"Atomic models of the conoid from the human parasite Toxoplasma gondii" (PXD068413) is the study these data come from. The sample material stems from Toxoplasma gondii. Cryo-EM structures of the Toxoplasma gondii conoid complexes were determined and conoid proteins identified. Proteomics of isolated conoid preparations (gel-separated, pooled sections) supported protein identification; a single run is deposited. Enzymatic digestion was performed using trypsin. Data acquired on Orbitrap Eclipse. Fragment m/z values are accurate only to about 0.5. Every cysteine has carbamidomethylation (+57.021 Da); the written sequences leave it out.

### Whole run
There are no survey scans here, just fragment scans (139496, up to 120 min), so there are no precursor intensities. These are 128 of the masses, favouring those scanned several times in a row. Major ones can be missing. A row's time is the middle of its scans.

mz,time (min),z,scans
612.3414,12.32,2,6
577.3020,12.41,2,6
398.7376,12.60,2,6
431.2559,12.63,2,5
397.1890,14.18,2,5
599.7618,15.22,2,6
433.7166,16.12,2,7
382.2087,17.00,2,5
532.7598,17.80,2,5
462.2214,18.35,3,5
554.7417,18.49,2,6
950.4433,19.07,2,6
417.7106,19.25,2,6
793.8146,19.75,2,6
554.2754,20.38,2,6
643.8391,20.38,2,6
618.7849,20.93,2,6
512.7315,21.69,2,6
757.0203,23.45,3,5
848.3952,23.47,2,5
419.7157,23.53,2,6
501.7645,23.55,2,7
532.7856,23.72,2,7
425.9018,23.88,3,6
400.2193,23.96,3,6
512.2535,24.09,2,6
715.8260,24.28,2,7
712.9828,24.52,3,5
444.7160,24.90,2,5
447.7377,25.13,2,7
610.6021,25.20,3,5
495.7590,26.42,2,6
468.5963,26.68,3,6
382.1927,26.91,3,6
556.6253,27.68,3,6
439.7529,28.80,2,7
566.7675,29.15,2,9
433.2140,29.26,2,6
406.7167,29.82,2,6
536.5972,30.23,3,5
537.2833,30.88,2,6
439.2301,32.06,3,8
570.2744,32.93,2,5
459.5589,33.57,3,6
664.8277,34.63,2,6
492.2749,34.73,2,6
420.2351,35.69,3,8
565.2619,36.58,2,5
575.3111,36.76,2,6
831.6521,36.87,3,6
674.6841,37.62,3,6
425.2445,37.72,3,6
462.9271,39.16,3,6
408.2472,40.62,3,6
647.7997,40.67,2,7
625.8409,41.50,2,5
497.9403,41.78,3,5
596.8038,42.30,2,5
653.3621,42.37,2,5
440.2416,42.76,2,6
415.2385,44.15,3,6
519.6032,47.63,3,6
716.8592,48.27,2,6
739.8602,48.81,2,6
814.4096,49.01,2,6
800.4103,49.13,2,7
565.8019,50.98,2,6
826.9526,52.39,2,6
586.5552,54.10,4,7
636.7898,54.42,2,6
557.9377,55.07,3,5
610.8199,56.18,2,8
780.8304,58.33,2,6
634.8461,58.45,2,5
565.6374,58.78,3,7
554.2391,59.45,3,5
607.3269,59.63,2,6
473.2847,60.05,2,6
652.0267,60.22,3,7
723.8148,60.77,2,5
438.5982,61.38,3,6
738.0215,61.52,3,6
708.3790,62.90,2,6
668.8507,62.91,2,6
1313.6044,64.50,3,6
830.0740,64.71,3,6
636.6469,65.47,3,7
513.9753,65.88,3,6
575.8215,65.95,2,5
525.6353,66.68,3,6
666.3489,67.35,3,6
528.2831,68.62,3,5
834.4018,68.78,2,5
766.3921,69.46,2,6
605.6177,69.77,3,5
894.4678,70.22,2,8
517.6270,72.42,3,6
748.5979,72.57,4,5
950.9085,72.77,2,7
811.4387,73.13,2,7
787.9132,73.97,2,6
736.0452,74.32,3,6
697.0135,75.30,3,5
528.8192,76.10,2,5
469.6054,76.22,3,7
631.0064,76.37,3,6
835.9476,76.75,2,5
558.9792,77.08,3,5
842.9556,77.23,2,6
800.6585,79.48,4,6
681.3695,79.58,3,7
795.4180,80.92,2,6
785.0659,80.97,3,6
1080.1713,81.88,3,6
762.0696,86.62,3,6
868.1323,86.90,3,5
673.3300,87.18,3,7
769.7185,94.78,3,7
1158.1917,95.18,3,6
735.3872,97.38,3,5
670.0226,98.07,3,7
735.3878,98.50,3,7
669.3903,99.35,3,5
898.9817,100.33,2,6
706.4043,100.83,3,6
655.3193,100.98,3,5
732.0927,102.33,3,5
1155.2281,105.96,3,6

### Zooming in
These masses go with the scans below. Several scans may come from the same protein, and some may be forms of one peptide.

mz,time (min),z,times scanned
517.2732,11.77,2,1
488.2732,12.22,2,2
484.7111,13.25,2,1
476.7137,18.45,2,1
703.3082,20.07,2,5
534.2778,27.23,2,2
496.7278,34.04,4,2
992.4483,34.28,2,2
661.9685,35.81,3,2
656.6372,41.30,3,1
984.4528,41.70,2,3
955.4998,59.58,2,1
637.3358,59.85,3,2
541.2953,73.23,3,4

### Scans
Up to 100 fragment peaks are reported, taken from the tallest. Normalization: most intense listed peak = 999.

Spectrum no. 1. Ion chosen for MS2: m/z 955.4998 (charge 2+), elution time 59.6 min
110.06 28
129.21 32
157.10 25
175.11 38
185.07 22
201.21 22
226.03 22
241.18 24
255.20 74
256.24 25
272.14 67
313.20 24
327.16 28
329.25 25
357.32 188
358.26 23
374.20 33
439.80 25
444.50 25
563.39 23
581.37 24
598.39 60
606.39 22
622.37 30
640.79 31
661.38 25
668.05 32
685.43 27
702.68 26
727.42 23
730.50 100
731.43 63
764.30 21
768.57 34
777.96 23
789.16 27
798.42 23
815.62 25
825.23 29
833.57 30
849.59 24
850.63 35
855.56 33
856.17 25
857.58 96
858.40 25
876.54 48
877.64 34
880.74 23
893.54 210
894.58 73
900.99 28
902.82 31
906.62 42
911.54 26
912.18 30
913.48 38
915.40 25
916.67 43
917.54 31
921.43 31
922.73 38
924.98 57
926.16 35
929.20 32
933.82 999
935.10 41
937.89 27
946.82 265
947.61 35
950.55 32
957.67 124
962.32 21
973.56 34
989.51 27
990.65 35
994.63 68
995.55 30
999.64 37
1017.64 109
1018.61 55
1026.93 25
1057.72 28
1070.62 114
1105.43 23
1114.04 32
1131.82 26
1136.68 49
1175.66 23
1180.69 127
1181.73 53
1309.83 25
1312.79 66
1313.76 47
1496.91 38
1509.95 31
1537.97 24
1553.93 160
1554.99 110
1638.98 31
Rank 1: VTRPFEWTPPTPQTPR
Confidence: 0.99
Protein: Uncharacterized protein (TGME49_320030, A0A125YRH1)
Fragment ions: y1+ (175.11); y5+ (598.39); y8+ (893.54); y9+ (994.63); y10+ (1180.69); y11+ (1309.83); y13+ (1553.93); y14++ (855.56); b2+ (201.21); b3+ (357.32); b6+ (730.50); b7+ (916.67); b8+ (1017.64); b11+ (1312.79); b13+ (1537.97); b14+ (1638.98); y2-NH3+ (255.20); y5-NH3+ (581.37); y8-NH3+ (876.54); b8-H2O+ (999.64); a3+ (329.25); precursor-H2O++ (946.82); b3+ 13C (358.26); y8-NH3+ 13C (877.64); y8+ 13C (894.58); b7+ 13C (917.54); y9+ 13C (995.55); b8+ 13C (1018.61); y10+ 13C (1181.73); b11+ 13C (1313.76); y13+ 13C (1554.99)

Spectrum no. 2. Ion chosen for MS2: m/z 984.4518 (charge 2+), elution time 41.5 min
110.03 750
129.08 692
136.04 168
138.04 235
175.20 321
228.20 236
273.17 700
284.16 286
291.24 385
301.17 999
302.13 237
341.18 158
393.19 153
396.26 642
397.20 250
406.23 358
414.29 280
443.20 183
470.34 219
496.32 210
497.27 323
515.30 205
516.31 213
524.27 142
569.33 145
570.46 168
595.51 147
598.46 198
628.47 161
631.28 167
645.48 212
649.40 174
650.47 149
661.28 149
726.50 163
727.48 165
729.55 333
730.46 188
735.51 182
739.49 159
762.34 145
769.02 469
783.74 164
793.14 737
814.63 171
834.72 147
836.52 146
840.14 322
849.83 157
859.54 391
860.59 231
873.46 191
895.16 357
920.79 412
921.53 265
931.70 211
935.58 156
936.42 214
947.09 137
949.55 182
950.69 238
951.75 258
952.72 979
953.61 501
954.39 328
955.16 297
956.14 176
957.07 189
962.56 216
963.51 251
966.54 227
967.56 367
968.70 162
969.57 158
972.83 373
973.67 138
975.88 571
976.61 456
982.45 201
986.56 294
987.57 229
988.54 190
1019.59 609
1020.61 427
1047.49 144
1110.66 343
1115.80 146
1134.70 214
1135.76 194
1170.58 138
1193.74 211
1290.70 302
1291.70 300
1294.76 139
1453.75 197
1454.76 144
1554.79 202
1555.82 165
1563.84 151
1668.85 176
Rank 1: HYLTYGVDGPGYETMHK
Confidence: 0.99
Protein: Uncharacterized protein (TGME49_320030, A0A125YRH1)
Fragment ions: y2+ (284.16); y4+ (516.31); y5+ (645.48); y8+ (962.56); y9+ (1019.59); y10+ (1134.70); y12+ (1290.70); y13+ (1453.75); y13++ (727.48); y14+ (1554.79); b2+ (301.17); b3+ (414.29); b4+ (515.30); b6+ (735.51); b8+ (949.55); y1-H2O+ (129.08); b3-H2O+ (396.26); b4-H2O+ (497.27); a2+ (273.17); precursor-H2O++ (975.88); Imm-Y (136.04); y9+ 13C (1020.61); y10+ 13C (1135.76); y12+ 13C (1291.70); y13+ 13C (1454.76); y14+ 13C (1555.82)

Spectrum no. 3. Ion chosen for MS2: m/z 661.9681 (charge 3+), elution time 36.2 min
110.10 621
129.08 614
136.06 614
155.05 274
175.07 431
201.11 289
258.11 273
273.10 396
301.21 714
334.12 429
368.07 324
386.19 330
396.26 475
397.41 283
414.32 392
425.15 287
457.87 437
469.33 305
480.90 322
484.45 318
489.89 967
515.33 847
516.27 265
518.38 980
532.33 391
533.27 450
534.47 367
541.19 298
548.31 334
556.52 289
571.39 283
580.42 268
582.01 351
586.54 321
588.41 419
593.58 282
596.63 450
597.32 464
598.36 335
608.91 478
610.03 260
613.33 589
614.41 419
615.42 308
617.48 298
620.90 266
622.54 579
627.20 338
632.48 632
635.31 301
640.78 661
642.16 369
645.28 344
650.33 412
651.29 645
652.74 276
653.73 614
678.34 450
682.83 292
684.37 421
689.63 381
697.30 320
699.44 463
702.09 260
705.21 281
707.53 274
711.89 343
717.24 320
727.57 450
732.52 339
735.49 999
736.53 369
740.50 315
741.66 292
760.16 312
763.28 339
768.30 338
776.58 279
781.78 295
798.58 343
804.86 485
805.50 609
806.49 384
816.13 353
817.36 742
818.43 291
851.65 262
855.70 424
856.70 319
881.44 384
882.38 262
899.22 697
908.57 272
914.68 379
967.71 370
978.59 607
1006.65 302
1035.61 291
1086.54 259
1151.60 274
Against scan 2, this peptide measures about 15.99 Da heavier. Shared peaks include that scan's b2+, b3+ and b4+. Moved by the same mass: scan 2's y4+ to 532.33, y8+ to 978.59, y9+ to 1035.61.
Rank 1: HYLTYGVDGPGYETM[Oxidation]HK
Confidence: 0.99
Protein: Uncharacterized protein (TGME49_320030, A0A125YRH1)
Fragment ions: y4+ (532.33); y7+ (881.44); y8+ (978.59); y8++ (489.89); y9+ (1035.61); y9++ (518.38); b2+ (301.21); b3+ (414.32); b4+ (515.33); b4++ (258.11); b5+ (678.34); b9+ (1006.65); a3+ (386.19); b6+ or y13++ (735.49); Imm-H (110.10); Imm-Y (136.06); b4+ 13C (516.27); y7+ 13C (882.38)

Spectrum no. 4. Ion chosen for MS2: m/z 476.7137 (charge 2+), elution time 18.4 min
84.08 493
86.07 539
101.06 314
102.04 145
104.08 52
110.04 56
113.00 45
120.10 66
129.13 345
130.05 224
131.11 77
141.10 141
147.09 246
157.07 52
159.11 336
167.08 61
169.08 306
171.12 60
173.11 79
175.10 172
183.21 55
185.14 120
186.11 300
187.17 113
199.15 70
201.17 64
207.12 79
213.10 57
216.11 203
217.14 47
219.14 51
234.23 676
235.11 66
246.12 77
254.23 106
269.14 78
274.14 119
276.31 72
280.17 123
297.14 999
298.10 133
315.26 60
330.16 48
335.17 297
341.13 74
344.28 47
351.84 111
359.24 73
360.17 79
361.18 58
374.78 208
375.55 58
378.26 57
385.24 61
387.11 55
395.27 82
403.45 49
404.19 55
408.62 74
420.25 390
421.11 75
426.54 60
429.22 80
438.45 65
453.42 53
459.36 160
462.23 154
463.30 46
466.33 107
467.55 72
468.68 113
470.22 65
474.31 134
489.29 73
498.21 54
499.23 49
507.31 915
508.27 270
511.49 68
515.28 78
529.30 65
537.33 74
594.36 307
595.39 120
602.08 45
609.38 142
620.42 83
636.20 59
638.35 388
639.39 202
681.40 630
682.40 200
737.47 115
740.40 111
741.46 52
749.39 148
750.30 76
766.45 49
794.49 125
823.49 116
Rank 1: EGQMSWSK
Confidence: 0.99
Protein: Uncharacterized protein (TGME49_320030, A0A125YRH1)
Fragment ions: y1+ (147.09); y2+ (234.23); y3+ (420.25); y4+ (507.31); y4++ (254.23); y5+ (638.35); y6+ (766.45); y7+ (823.49); b3+ (315.26); y1-H2O+ (129.13); y4-H2O+ (489.29); y6-NH3+ (749.39); b2-H2O+ (169.08); b3-H2O+ (297.14); b4-NH3+ (429.22); b5-H2O+ (515.28); Imm-M (104.08); y3+ 13C (421.11); y4+ 13C (508.27); y5+ 13C (639.39); y6-NH3+ 13C (750.30)

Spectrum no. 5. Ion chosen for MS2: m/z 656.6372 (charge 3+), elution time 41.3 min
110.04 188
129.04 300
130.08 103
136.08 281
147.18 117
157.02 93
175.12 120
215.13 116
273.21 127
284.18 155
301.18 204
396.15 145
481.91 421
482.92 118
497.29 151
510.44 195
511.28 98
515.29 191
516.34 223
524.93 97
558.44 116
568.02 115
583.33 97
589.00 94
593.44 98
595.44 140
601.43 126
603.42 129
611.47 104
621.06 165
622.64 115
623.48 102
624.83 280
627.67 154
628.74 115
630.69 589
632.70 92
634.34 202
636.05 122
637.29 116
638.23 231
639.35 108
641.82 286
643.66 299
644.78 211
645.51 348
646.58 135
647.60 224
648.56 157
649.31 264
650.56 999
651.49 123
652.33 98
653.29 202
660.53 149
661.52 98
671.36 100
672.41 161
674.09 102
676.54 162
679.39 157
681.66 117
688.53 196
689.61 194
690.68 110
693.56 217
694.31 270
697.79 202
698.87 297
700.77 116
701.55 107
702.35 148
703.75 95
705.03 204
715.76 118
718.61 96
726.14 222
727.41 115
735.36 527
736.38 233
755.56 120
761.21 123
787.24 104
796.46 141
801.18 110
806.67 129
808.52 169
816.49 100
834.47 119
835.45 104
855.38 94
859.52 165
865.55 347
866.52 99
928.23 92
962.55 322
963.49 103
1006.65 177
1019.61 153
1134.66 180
Same neutral mass as scan 2, in a different charge state and at about the same time. Shared peaks include that scan's b4+, b6+, y2+, y4+, y5+, y8+, y9+ and y10+.
Rank 1: HYLTYGVDGPGYETMHK
Confidence: 0.99
Protein: Uncharacterized protein (TGME49_320030, A0A125YRH1)
Fragment ions: y1+ (147.18); y2+ (284.18); y4+ (516.34); y5+ (645.51); y6+ (808.52); y7+ (865.55); y8+ (962.55); y8++ (481.91); y9+ (1019.61); y9++ (510.44); y10+ (1134.66); y10++ (568.02); b2+ (301.18); b4+ (515.29); b6+ (735.36); b4-H2O+ (497.29); b7-H2O+ (816.49); a2+ (273.21); b7+ or y15++ (834.47); Imm-Y (136.08); y5+ 13C (646.58); b6+ 13C (736.38); y7+ 13C (866.52); y8+ 13C (963.49)

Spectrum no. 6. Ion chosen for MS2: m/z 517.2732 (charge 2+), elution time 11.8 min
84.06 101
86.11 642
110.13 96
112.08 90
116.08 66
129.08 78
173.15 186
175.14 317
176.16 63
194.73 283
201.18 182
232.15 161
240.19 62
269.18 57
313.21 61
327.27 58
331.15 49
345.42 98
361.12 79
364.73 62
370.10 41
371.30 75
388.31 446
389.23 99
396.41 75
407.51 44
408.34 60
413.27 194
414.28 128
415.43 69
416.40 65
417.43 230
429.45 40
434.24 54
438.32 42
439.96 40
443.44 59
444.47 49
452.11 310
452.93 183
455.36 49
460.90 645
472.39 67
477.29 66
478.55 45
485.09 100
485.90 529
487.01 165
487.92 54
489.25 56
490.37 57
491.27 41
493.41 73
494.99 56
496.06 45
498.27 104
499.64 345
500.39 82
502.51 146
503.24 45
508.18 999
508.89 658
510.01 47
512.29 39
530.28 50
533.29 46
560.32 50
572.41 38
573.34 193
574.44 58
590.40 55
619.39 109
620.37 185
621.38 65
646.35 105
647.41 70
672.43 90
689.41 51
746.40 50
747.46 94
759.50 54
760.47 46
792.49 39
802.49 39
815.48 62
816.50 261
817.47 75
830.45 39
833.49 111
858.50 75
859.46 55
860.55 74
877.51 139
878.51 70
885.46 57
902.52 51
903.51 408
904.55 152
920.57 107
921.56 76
Rank 1: ISGSVSDRGR
Confidence: 0.99
Protein: Uncharacterized protein (TGME49_320030, A0A125YRH1)
Fragment ions: y1+ (175.14); y2+ (232.15); y3+ (388.31); y5+ (590.40); y6+ (689.41); y8+ (833.49); y8++ (417.43); y9+ (920.57); y9++ (460.90); b2+ (201.18); b7+ (646.35); b8+ (802.49); y5-H2O+ (572.41); y5-NH3+ (573.34); y6-NH3+ (672.43); y8-H2O+ (815.48); y8-NH3+ (816.50); y9-H2O+ (902.52); b3-H2O+ (240.19); b4-H2O+ (327.27); a2+ (173.15); y6++ or b4+ (345.42); precursor-H2O++ (508.18); y3+ 13C (389.23); y5-NH3+ 13C (574.44); y8-NH3+ 13C (817.47); y9+ 13C (921.56)

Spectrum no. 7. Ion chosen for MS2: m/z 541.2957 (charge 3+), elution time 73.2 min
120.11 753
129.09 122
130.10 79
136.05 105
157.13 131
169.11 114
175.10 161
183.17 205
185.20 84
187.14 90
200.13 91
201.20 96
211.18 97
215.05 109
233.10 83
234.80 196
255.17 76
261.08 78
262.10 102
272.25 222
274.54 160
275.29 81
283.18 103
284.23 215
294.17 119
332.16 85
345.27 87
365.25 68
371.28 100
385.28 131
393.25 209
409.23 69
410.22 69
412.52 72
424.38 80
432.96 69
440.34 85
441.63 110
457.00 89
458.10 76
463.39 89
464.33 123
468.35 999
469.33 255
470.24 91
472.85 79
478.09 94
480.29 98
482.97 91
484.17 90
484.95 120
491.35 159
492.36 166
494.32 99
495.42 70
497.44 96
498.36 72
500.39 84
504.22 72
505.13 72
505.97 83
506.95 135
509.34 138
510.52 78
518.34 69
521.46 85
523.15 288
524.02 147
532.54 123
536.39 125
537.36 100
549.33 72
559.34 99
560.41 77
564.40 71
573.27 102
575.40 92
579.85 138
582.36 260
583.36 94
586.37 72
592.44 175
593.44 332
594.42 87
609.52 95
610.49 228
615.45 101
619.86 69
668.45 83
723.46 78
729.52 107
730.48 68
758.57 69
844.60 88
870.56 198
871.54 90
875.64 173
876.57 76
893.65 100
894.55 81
Rank 1: QPLAVTPADFNPVPR
Confidence: 0.99
Protein: Uncharacterized protein (TGME49_320030, A0A125YRH1)
Fragment ions: y1+ (175.10); y2+ (272.25); y3+ (371.28); y4+ (468.35); y5+ (582.36); y6+ (729.52); y6++ (365.25); y9++ (506.95); b5+ (509.34); b6+ (610.49); y1-H2O+ (157.13); y5-H2O+ (564.40); b4-NH3+ (393.25); b5-H2O+ (491.35); b5-NH3+ (492.36); b6-NH3+ (593.44); Imm-F (120.11); y4+ 13C (469.33); y5+ 13C (583.36); b6-NH3+ 13C (594.42)

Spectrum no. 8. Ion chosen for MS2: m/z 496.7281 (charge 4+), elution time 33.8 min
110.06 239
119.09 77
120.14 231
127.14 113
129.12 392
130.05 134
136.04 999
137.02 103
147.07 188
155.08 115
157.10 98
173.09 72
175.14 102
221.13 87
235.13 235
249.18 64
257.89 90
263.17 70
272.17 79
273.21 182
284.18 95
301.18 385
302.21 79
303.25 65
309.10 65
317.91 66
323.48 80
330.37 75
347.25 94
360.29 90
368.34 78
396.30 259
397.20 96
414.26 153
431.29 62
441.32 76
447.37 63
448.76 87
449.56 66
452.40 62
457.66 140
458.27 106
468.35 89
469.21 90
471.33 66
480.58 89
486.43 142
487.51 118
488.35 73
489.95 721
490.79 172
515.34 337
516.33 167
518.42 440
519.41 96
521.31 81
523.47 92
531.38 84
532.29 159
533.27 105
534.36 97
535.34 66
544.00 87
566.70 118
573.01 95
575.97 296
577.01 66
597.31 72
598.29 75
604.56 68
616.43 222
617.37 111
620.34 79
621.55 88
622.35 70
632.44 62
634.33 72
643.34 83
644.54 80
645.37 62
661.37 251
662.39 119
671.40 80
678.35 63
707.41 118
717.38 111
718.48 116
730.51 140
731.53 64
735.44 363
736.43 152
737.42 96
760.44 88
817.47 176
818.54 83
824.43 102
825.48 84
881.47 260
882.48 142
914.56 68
The same neutral mass as scan 3, at another charge, but 2 min earlier. The peaks in common include scan 3's b2+, b3+, b4+, b5+, y4+, y7+, y8++ and y9++.
Rank 1: HYLTYGVDGPGYETM[Oxidation]HK
Confidence: 0.99
Protein: Uncharacterized protein (TGME49_320030, A0A125YRH1)
Fragment ions: y1+ (147.07); y2+ (284.18); y3+ (431.29); y4+ (532.29); y5+ (661.37); y6+ (824.43); y7+ (881.47); y7++ (441.32); y8++ (489.95); y9++ (518.42); y10++ (575.97); b2+ (301.18); b3+ (414.26); b4+ (515.34); b5+ (678.35); b6++ (368.34); y1-H2O+ (129.12); y5-H2O+ (643.34); b3-H2O+ (396.30); b6-H2O+ (717.38); a2+ (273.21); a6+ (707.41); b6+ or y13++ (735.44); Imm-Y (136.04); b3-H2O+ 13C (397.20); y7+ 13C (882.48)

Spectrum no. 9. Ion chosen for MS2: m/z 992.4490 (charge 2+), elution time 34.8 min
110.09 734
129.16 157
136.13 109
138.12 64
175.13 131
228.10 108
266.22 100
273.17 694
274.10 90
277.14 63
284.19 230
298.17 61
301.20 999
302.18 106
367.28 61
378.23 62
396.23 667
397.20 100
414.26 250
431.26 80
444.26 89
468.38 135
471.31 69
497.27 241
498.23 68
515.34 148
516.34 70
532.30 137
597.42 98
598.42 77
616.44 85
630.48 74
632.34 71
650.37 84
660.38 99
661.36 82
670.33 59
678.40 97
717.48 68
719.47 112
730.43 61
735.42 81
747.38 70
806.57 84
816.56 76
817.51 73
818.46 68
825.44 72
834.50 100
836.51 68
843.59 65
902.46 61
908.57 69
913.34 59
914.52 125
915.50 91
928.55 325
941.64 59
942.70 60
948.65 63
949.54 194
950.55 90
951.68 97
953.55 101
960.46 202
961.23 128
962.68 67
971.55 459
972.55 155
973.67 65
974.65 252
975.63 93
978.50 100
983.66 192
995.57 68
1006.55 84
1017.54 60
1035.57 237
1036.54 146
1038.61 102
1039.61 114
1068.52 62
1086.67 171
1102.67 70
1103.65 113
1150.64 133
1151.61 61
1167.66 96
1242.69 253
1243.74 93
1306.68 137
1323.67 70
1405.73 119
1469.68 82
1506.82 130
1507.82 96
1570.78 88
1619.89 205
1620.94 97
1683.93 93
Same neutral mass as scan 8, in a different charge state. Recurring here: scan 8's b2+, b3+, b4+, b5+, y2+, y3+, y4+ and y5+.
Rank 1: HYLTYGVDGPGYETM[Oxidation]HK
Confidence: 0.99
Protein: Uncharacterized protein (TGME49_320030, A0A125YRH1)
Fragment ions: y2+ (284.19); y3+ (431.26); y4+ (532.30); y5+ (661.36); y8+ (978.50); y9+ (1035.57); y10+ (1150.64); y12+ (1306.68); y13+ (1469.68); y14+ (1570.78); y15+ (1683.93); b2+ (301.20); b3+ (414.26); b4+ (515.34); b5+ (678.40); b6+ (735.42); b7+ (834.50); b8+ (949.54); b9+ (1006.55); b10+ (1103.65); b12+ (1323.67); y1-H2O+ (129.16); y2-H2O+ (266.22); y8-H2O+ (960.46); y9-H2O+ (1017.54); b3-H2O+ (396.23); b4-H2O+ (497.27); b5-H2O+ (660.38); b6-H2O+ (717.48); b7-H2O+ (816.56); a2+ (273.17); a5+ (650.37); precursor-H2O++ (983.66); Imm-Y (136.13); b3-H2O+ 13C (397.20); b4-H2O+ 13C (498.23); b8+ 13C (950.55); y9+ 13C (1036.54); y10+ 13C (1151.61)

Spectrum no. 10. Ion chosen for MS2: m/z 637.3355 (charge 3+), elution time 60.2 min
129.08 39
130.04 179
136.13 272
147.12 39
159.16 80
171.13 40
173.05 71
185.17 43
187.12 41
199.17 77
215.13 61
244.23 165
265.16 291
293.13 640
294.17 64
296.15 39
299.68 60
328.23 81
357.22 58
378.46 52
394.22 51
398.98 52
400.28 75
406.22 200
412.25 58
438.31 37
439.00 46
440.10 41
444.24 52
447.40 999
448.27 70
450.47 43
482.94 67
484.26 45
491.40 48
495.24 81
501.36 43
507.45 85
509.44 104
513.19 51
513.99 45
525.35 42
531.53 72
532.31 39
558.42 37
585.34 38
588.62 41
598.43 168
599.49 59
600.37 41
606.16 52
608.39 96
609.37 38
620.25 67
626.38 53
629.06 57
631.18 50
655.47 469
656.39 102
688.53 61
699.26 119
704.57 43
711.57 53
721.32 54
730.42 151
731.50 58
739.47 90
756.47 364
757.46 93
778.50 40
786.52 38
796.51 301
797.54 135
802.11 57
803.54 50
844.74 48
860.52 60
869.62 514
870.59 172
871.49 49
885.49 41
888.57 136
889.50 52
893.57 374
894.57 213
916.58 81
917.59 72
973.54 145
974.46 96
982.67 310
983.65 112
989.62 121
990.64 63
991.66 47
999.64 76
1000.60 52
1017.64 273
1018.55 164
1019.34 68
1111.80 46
Same neutral mass as scan 1, at another charge. The peaks in common include that scan's b3+, b6+, b7+, b8+, y5+ and y8+.
Rank 1: VTRPFEWTPPTPQTPR
Confidence: 0.99
Protein: Uncharacterized protein (TGME49_320030, A0A125YRH1)
Fragment ions: y4+ (501.36); y5+ (598.43); y7+ (796.51); y8+ (893.57); y8++ (447.40); y11++ (655.47); b3+ (357.22); b6+ (730.42); b7+ (916.58); b8+ (1017.64); b8++ (509.44); y7-H2O+ (778.50); a7+ (888.57); Imm-W (159.16); y5+ 13C (599.49); b6+ 13C (731.50); y7+ 13C (797.54); y8+ 13C (894.57); b8+ 13C (1018.55)

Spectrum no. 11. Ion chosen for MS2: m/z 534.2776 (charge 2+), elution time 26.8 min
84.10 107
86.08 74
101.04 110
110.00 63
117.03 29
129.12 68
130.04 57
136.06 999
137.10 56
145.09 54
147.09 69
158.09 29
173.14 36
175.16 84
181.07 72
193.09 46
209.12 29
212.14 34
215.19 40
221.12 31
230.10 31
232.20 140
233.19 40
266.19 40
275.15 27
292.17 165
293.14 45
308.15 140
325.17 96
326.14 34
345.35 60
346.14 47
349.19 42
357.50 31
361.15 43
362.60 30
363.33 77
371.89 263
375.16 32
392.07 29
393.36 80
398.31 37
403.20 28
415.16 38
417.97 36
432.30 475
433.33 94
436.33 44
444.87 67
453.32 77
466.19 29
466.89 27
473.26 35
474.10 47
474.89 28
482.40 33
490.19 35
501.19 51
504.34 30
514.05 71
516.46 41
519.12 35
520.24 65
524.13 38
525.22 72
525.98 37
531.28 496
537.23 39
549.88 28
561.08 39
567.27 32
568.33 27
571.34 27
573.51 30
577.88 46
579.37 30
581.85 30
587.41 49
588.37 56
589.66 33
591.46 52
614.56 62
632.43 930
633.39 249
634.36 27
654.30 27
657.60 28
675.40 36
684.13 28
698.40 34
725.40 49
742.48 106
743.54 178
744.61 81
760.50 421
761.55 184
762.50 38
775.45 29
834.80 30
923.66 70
Rank 1: SGYQTVSIGR
Confidence: 0.99
Protein: Uncharacterized protein (TGME49_320030, A0A125YRH1)
Fragment ions: y1+ (175.16); y2+ (232.20); y3+ (345.35); y4+ (432.30); y5+ (531.28); y6+ (632.43); y7+ (760.50); b2+ (145.09); b3+ (308.15); b5+ (537.23); y1-NH3+ (158.09); y2-NH3+ (215.19); y7-H2O+ (742.48); y7-NH3+ (743.54); y7-H2O++ (371.89); b5-NH3+ (520.24); Imm-L/I (86.08); Imm-Y (136.06); y4+ 13C (433.33); y6+ 13C (633.39); y7-NH3+ 13C (744.61); y7+ 13C (761.55)

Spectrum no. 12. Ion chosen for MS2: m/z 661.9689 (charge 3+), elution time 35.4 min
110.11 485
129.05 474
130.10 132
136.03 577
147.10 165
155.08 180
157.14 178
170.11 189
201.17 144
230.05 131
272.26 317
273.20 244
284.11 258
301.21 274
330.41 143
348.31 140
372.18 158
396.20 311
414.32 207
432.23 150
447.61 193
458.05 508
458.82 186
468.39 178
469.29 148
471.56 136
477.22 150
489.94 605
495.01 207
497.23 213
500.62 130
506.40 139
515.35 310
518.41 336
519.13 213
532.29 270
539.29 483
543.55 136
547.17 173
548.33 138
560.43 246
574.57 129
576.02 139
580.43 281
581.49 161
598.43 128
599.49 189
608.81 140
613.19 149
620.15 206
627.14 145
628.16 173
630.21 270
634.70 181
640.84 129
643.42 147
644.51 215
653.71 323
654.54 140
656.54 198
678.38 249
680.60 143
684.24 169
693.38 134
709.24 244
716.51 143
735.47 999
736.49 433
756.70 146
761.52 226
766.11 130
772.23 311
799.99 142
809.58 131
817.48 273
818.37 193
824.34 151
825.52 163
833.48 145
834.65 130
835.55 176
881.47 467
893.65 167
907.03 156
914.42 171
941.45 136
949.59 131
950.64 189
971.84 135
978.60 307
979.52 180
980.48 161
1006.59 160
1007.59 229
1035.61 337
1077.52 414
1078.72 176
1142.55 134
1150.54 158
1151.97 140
Same neutral mass as scan 9, in a different charge state. Recurring here: scan 9's b4+, b5+, b8+, b9+, y4+, y8+, y9+ and y10+.
Rank 1: HYLTYGVDGPGYETM[Oxidation]HK
Confidence: 0.99
Protein: Uncharacterized protein (TGME49_320030, A0A125YRH1)
Fragment ions: y1+ (147.10); y4+ (532.29); y6+ (824.34); y7+ (881.47); y8+ (978.60); y8++ (489.94); y9+ (1035.61); y9++ (518.41); y10+ (1150.54); y10++ (576.02); b2+ (301.21); b3+ (414.32); b4+ (515.35); b5+ (678.38); b8+ (949.59); b9+ (1006.59); y12++ or b12-H2O++ (653.71); b6+ or y13++ (735.47); Imm-H (110.11); Imm-Y (136.03); y8+ 13C (979.52)

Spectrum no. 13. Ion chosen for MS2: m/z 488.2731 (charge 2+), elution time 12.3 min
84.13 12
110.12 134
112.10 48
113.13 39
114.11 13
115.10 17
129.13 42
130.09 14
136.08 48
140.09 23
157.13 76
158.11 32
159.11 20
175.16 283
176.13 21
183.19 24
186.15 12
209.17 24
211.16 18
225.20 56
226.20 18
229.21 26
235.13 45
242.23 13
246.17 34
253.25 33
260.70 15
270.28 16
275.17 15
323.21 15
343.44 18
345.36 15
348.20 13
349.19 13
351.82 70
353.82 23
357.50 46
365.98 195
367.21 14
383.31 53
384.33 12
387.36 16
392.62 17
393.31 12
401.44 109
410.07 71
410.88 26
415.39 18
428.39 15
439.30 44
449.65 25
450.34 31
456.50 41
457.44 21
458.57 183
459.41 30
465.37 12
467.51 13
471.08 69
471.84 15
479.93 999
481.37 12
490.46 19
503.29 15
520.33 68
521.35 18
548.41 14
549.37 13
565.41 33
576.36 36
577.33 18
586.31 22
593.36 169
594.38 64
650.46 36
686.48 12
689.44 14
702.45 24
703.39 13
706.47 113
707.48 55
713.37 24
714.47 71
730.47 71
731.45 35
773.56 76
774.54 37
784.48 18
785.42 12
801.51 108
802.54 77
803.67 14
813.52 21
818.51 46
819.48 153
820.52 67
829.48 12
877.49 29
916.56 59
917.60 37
Rank 1: RLWHHAR
Confidence: 0.99
Protein: Uncharacterized protein (TGME49_320030, A0A125YRH1)
Fragment ions: y1+ (175.16); y2+ (246.17); y3+ (383.31); y4+ (520.33); y5+ (706.47); y6+ (819.48); b4+ (593.36); b5+ (730.47); b5++ (365.98); b6+ (801.51); b6++ (401.44); y1-H2O+ (157.13); y2-NH3+ (229.21); b2-NH3+ (253.25); b3-NH3+ (439.30); b4-NH3+ (576.36); b5-NH3+ (713.37); a1+ (129.13); a4+ (565.41); a5+ (702.45); Imm-H (110.12); y3+ 13C (384.33); y4+ 13C (521.35); b4+ 13C (594.38); y5+ 13C (707.48); b5+ 13C (731.45); y6+ 13C (820.52)

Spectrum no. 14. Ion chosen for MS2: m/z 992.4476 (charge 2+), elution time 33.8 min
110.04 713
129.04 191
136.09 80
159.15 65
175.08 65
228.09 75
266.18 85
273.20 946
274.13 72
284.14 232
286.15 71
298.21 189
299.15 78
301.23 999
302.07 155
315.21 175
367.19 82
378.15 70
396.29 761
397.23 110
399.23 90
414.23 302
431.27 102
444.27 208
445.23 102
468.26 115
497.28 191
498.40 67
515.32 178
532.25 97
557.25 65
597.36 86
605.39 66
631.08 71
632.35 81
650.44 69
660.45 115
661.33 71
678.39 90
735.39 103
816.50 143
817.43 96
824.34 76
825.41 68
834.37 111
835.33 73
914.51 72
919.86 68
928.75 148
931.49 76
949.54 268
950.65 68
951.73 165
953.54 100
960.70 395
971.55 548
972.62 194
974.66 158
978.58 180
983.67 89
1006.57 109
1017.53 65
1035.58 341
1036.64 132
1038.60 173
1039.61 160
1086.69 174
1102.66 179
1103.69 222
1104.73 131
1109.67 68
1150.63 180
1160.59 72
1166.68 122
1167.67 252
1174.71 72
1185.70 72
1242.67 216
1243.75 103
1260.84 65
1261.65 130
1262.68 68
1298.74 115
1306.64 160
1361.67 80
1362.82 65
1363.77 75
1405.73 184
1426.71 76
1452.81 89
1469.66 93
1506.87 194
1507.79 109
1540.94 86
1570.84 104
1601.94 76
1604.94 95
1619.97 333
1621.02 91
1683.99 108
The same neutral mass as scan 3, in a different charge state, but 2 min earlier. The peaks in common include that scan's b2+, b3+, b4+, b5+, b9+, y4+, y8+ and y9+.
Rank 1: HYLTYGVDGPGYETM[Oxidation]HK
Confidence: 0.99
Protein: Uncharacterized protein (TGME49_320030, A0A125YRH1)
Fragment ions: y2+ (284.14); y3+ (431.27); y4+ (532.25); y6+ (824.34); y8+ (978.58); y9+ (1035.58); y10+ (1150.63); y12+ (1306.64); y13+ (1469.66); y14+ (1570.84); y15+ (1683.99); b2+ (301.23); b3+ (414.23); b4+ (515.32); b5+ (678.39); b6+ (735.39); b7+ (834.37); b8+ (949.54); b9+ (1006.57); b10+ (1103.69); b11+ (1160.59); b13+ (1452.81); y2-H2O+ (266.18); y9-H2O+ (1017.53); b3-H2O+ (396.29); b4-H2O+ (497.28); b5-H2O+ (660.45); b7-H2O+ (816.50); b8-H2O+ (931.49); a2+ (273.20); a5+ (650.44); precursor-H2O++ (983.67); Imm-Y (136.09); b3-H2O+ 13C (397.23); b4-H2O+ 13C (498.40); b7-H2O+ 13C (817.43); b7+ 13C (835.33); b8+ 13C (950.65); y9+ 13C (1036.64); b10+ 13C (1104.73)

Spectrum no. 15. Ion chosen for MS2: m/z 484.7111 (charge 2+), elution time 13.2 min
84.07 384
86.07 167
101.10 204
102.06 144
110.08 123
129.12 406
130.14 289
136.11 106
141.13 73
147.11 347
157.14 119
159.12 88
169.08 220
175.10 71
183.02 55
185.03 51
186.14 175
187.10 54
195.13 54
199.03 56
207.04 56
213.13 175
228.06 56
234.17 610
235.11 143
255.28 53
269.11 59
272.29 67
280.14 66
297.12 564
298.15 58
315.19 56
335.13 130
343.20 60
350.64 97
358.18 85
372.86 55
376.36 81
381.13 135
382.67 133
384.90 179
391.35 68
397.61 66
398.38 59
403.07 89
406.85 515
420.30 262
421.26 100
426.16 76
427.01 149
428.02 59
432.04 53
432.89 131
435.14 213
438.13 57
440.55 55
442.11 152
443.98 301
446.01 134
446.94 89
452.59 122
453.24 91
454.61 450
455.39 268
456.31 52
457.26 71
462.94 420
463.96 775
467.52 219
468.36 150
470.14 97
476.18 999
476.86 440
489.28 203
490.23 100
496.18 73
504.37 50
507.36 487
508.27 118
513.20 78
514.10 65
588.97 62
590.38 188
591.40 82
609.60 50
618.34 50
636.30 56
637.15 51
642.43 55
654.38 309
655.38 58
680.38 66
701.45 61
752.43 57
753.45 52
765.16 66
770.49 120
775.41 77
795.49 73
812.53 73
Compared with scan 4, this peptide measures about 15.99 Da heavier. The peaks in common include that scan's b3+, y1+, y2+, y3+ and y4+. Moved by the same mass: that scan's y5+ to 654.38.
Rank 1: EGQM[Oxidation]SWSK
Confidence: 0.99
Protein: Uncharacterized protein (TGME49_320030, A0A125YRH1)
Fragment ions: y1+ (147.11); y2+ (234.17); y3+ (420.30); y4+ (507.36); y5+ (654.38); b3+ (315.19); y1-H2O+ (129.12); y4-H2O+ (489.28); y5-H2O+ (636.30); b2-H2O+ (169.08); b3-H2O+ (297.12); precursor-H2O++ (476.18); y3+ 13C (421.26); y4+ 13C (508.27); y5+ 13C (655.38)

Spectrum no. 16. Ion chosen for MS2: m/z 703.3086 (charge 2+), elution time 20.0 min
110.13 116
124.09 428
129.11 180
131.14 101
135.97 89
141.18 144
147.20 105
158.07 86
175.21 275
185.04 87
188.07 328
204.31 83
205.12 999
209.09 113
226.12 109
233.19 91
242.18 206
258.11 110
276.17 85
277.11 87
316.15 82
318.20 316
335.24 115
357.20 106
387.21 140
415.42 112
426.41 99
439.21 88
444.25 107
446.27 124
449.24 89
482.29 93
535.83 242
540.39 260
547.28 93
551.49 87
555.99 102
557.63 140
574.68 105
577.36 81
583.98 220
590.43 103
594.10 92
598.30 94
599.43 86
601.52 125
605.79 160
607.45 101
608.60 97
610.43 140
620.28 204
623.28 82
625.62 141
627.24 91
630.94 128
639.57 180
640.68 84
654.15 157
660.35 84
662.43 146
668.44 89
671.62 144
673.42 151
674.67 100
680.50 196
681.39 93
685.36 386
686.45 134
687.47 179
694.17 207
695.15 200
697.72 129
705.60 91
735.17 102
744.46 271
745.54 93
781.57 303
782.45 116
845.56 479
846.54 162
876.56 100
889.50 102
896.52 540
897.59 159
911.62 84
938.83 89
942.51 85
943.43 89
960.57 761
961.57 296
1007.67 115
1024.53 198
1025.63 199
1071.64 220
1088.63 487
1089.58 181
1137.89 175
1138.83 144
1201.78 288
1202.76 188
Rank 1: GM[Oxidation]LQDTGM[Oxidation]TYTR
Confidence: 0.99
Protein: Uncharacterized protein (TGME49_320030, A0A125YRH1)
Fragment ions: y1+ (175.21); y2+ (276.17); y3+ (439.21); y4+ (540.39); y5+ (687.47); y6+ (744.46); y7+ (845.56); y8+ (960.57); y9+ (1088.63); y10+ (1201.78); y10++ (601.52); b2+ (205.12); b3+ (318.20); b4+ (446.27); b6+ (662.43); y8-H2O+ (942.51); y6+ 13C (745.54); y7+ 13C (846.54); y8+ 13C (961.57); y9+ 13C (1089.58); y10+ 13C (1202.76)

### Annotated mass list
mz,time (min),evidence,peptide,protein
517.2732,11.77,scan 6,ISGSVSDRGR,Uncharacterized protein (A0A125YRH1)
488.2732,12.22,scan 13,RLWHHAR,Uncharacterized protein (A0A125YRH1)
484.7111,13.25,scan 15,EGQM[Oxidation]SWSK,Uncharacterized protein (A0A125YRH1)
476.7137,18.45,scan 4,EGQMSWSK,Uncharacterized protein (A0A125YRH1)
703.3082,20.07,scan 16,GM[Oxidation]LQDTGM[Oxidation]TYTR,Uncharacterized protein (A0A125YRH1)
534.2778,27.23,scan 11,SGYQTVSIGR,Uncharacterized protein (A0A125YRH1)
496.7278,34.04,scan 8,HYLTYGVDGPGYETM[Oxidation]HK,Uncharacterized protein (A0A125YRH1)
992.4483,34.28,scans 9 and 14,HYLTYGVDGPGYETM[Oxidation]HK,Uncharacterized protein (A0A125YRH1)
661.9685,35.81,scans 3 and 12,HYLTYGVDGPGYETM[Oxidation]HK,Uncharacterized protein (A0A125YRH1)
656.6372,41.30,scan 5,HYLTYGVDGPGYETMHK,Uncharacterized protein (A0A125YRH1)
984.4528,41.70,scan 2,HYLTYGVDGPGYETMHK,Uncharacterized protein (A0A125YRH1)
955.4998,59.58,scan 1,VTRPFEWTPPTPQTPR,Uncharacterized protein (A0A125YRH1)
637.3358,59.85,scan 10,VTRPFEWTPPTPQTPR,Uncharacterized protein (A0A125YRH1)
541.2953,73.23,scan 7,QPLAVTPADFNPVPR,Uncharacterized protein (A0A125YRH1)

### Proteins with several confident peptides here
- Scans 1, 2, 3, 4, 5, 6, 7, 8, 9, 10, 11, 12, 13, 14, 15 and 16: 8 peptides of Uncharacterized protein (TGME49_320030, A0A125YRH1). These scans cover residues 83-97, 105-111, 119-134, 154-161, 168-187 and 196-224 of its 752 residues.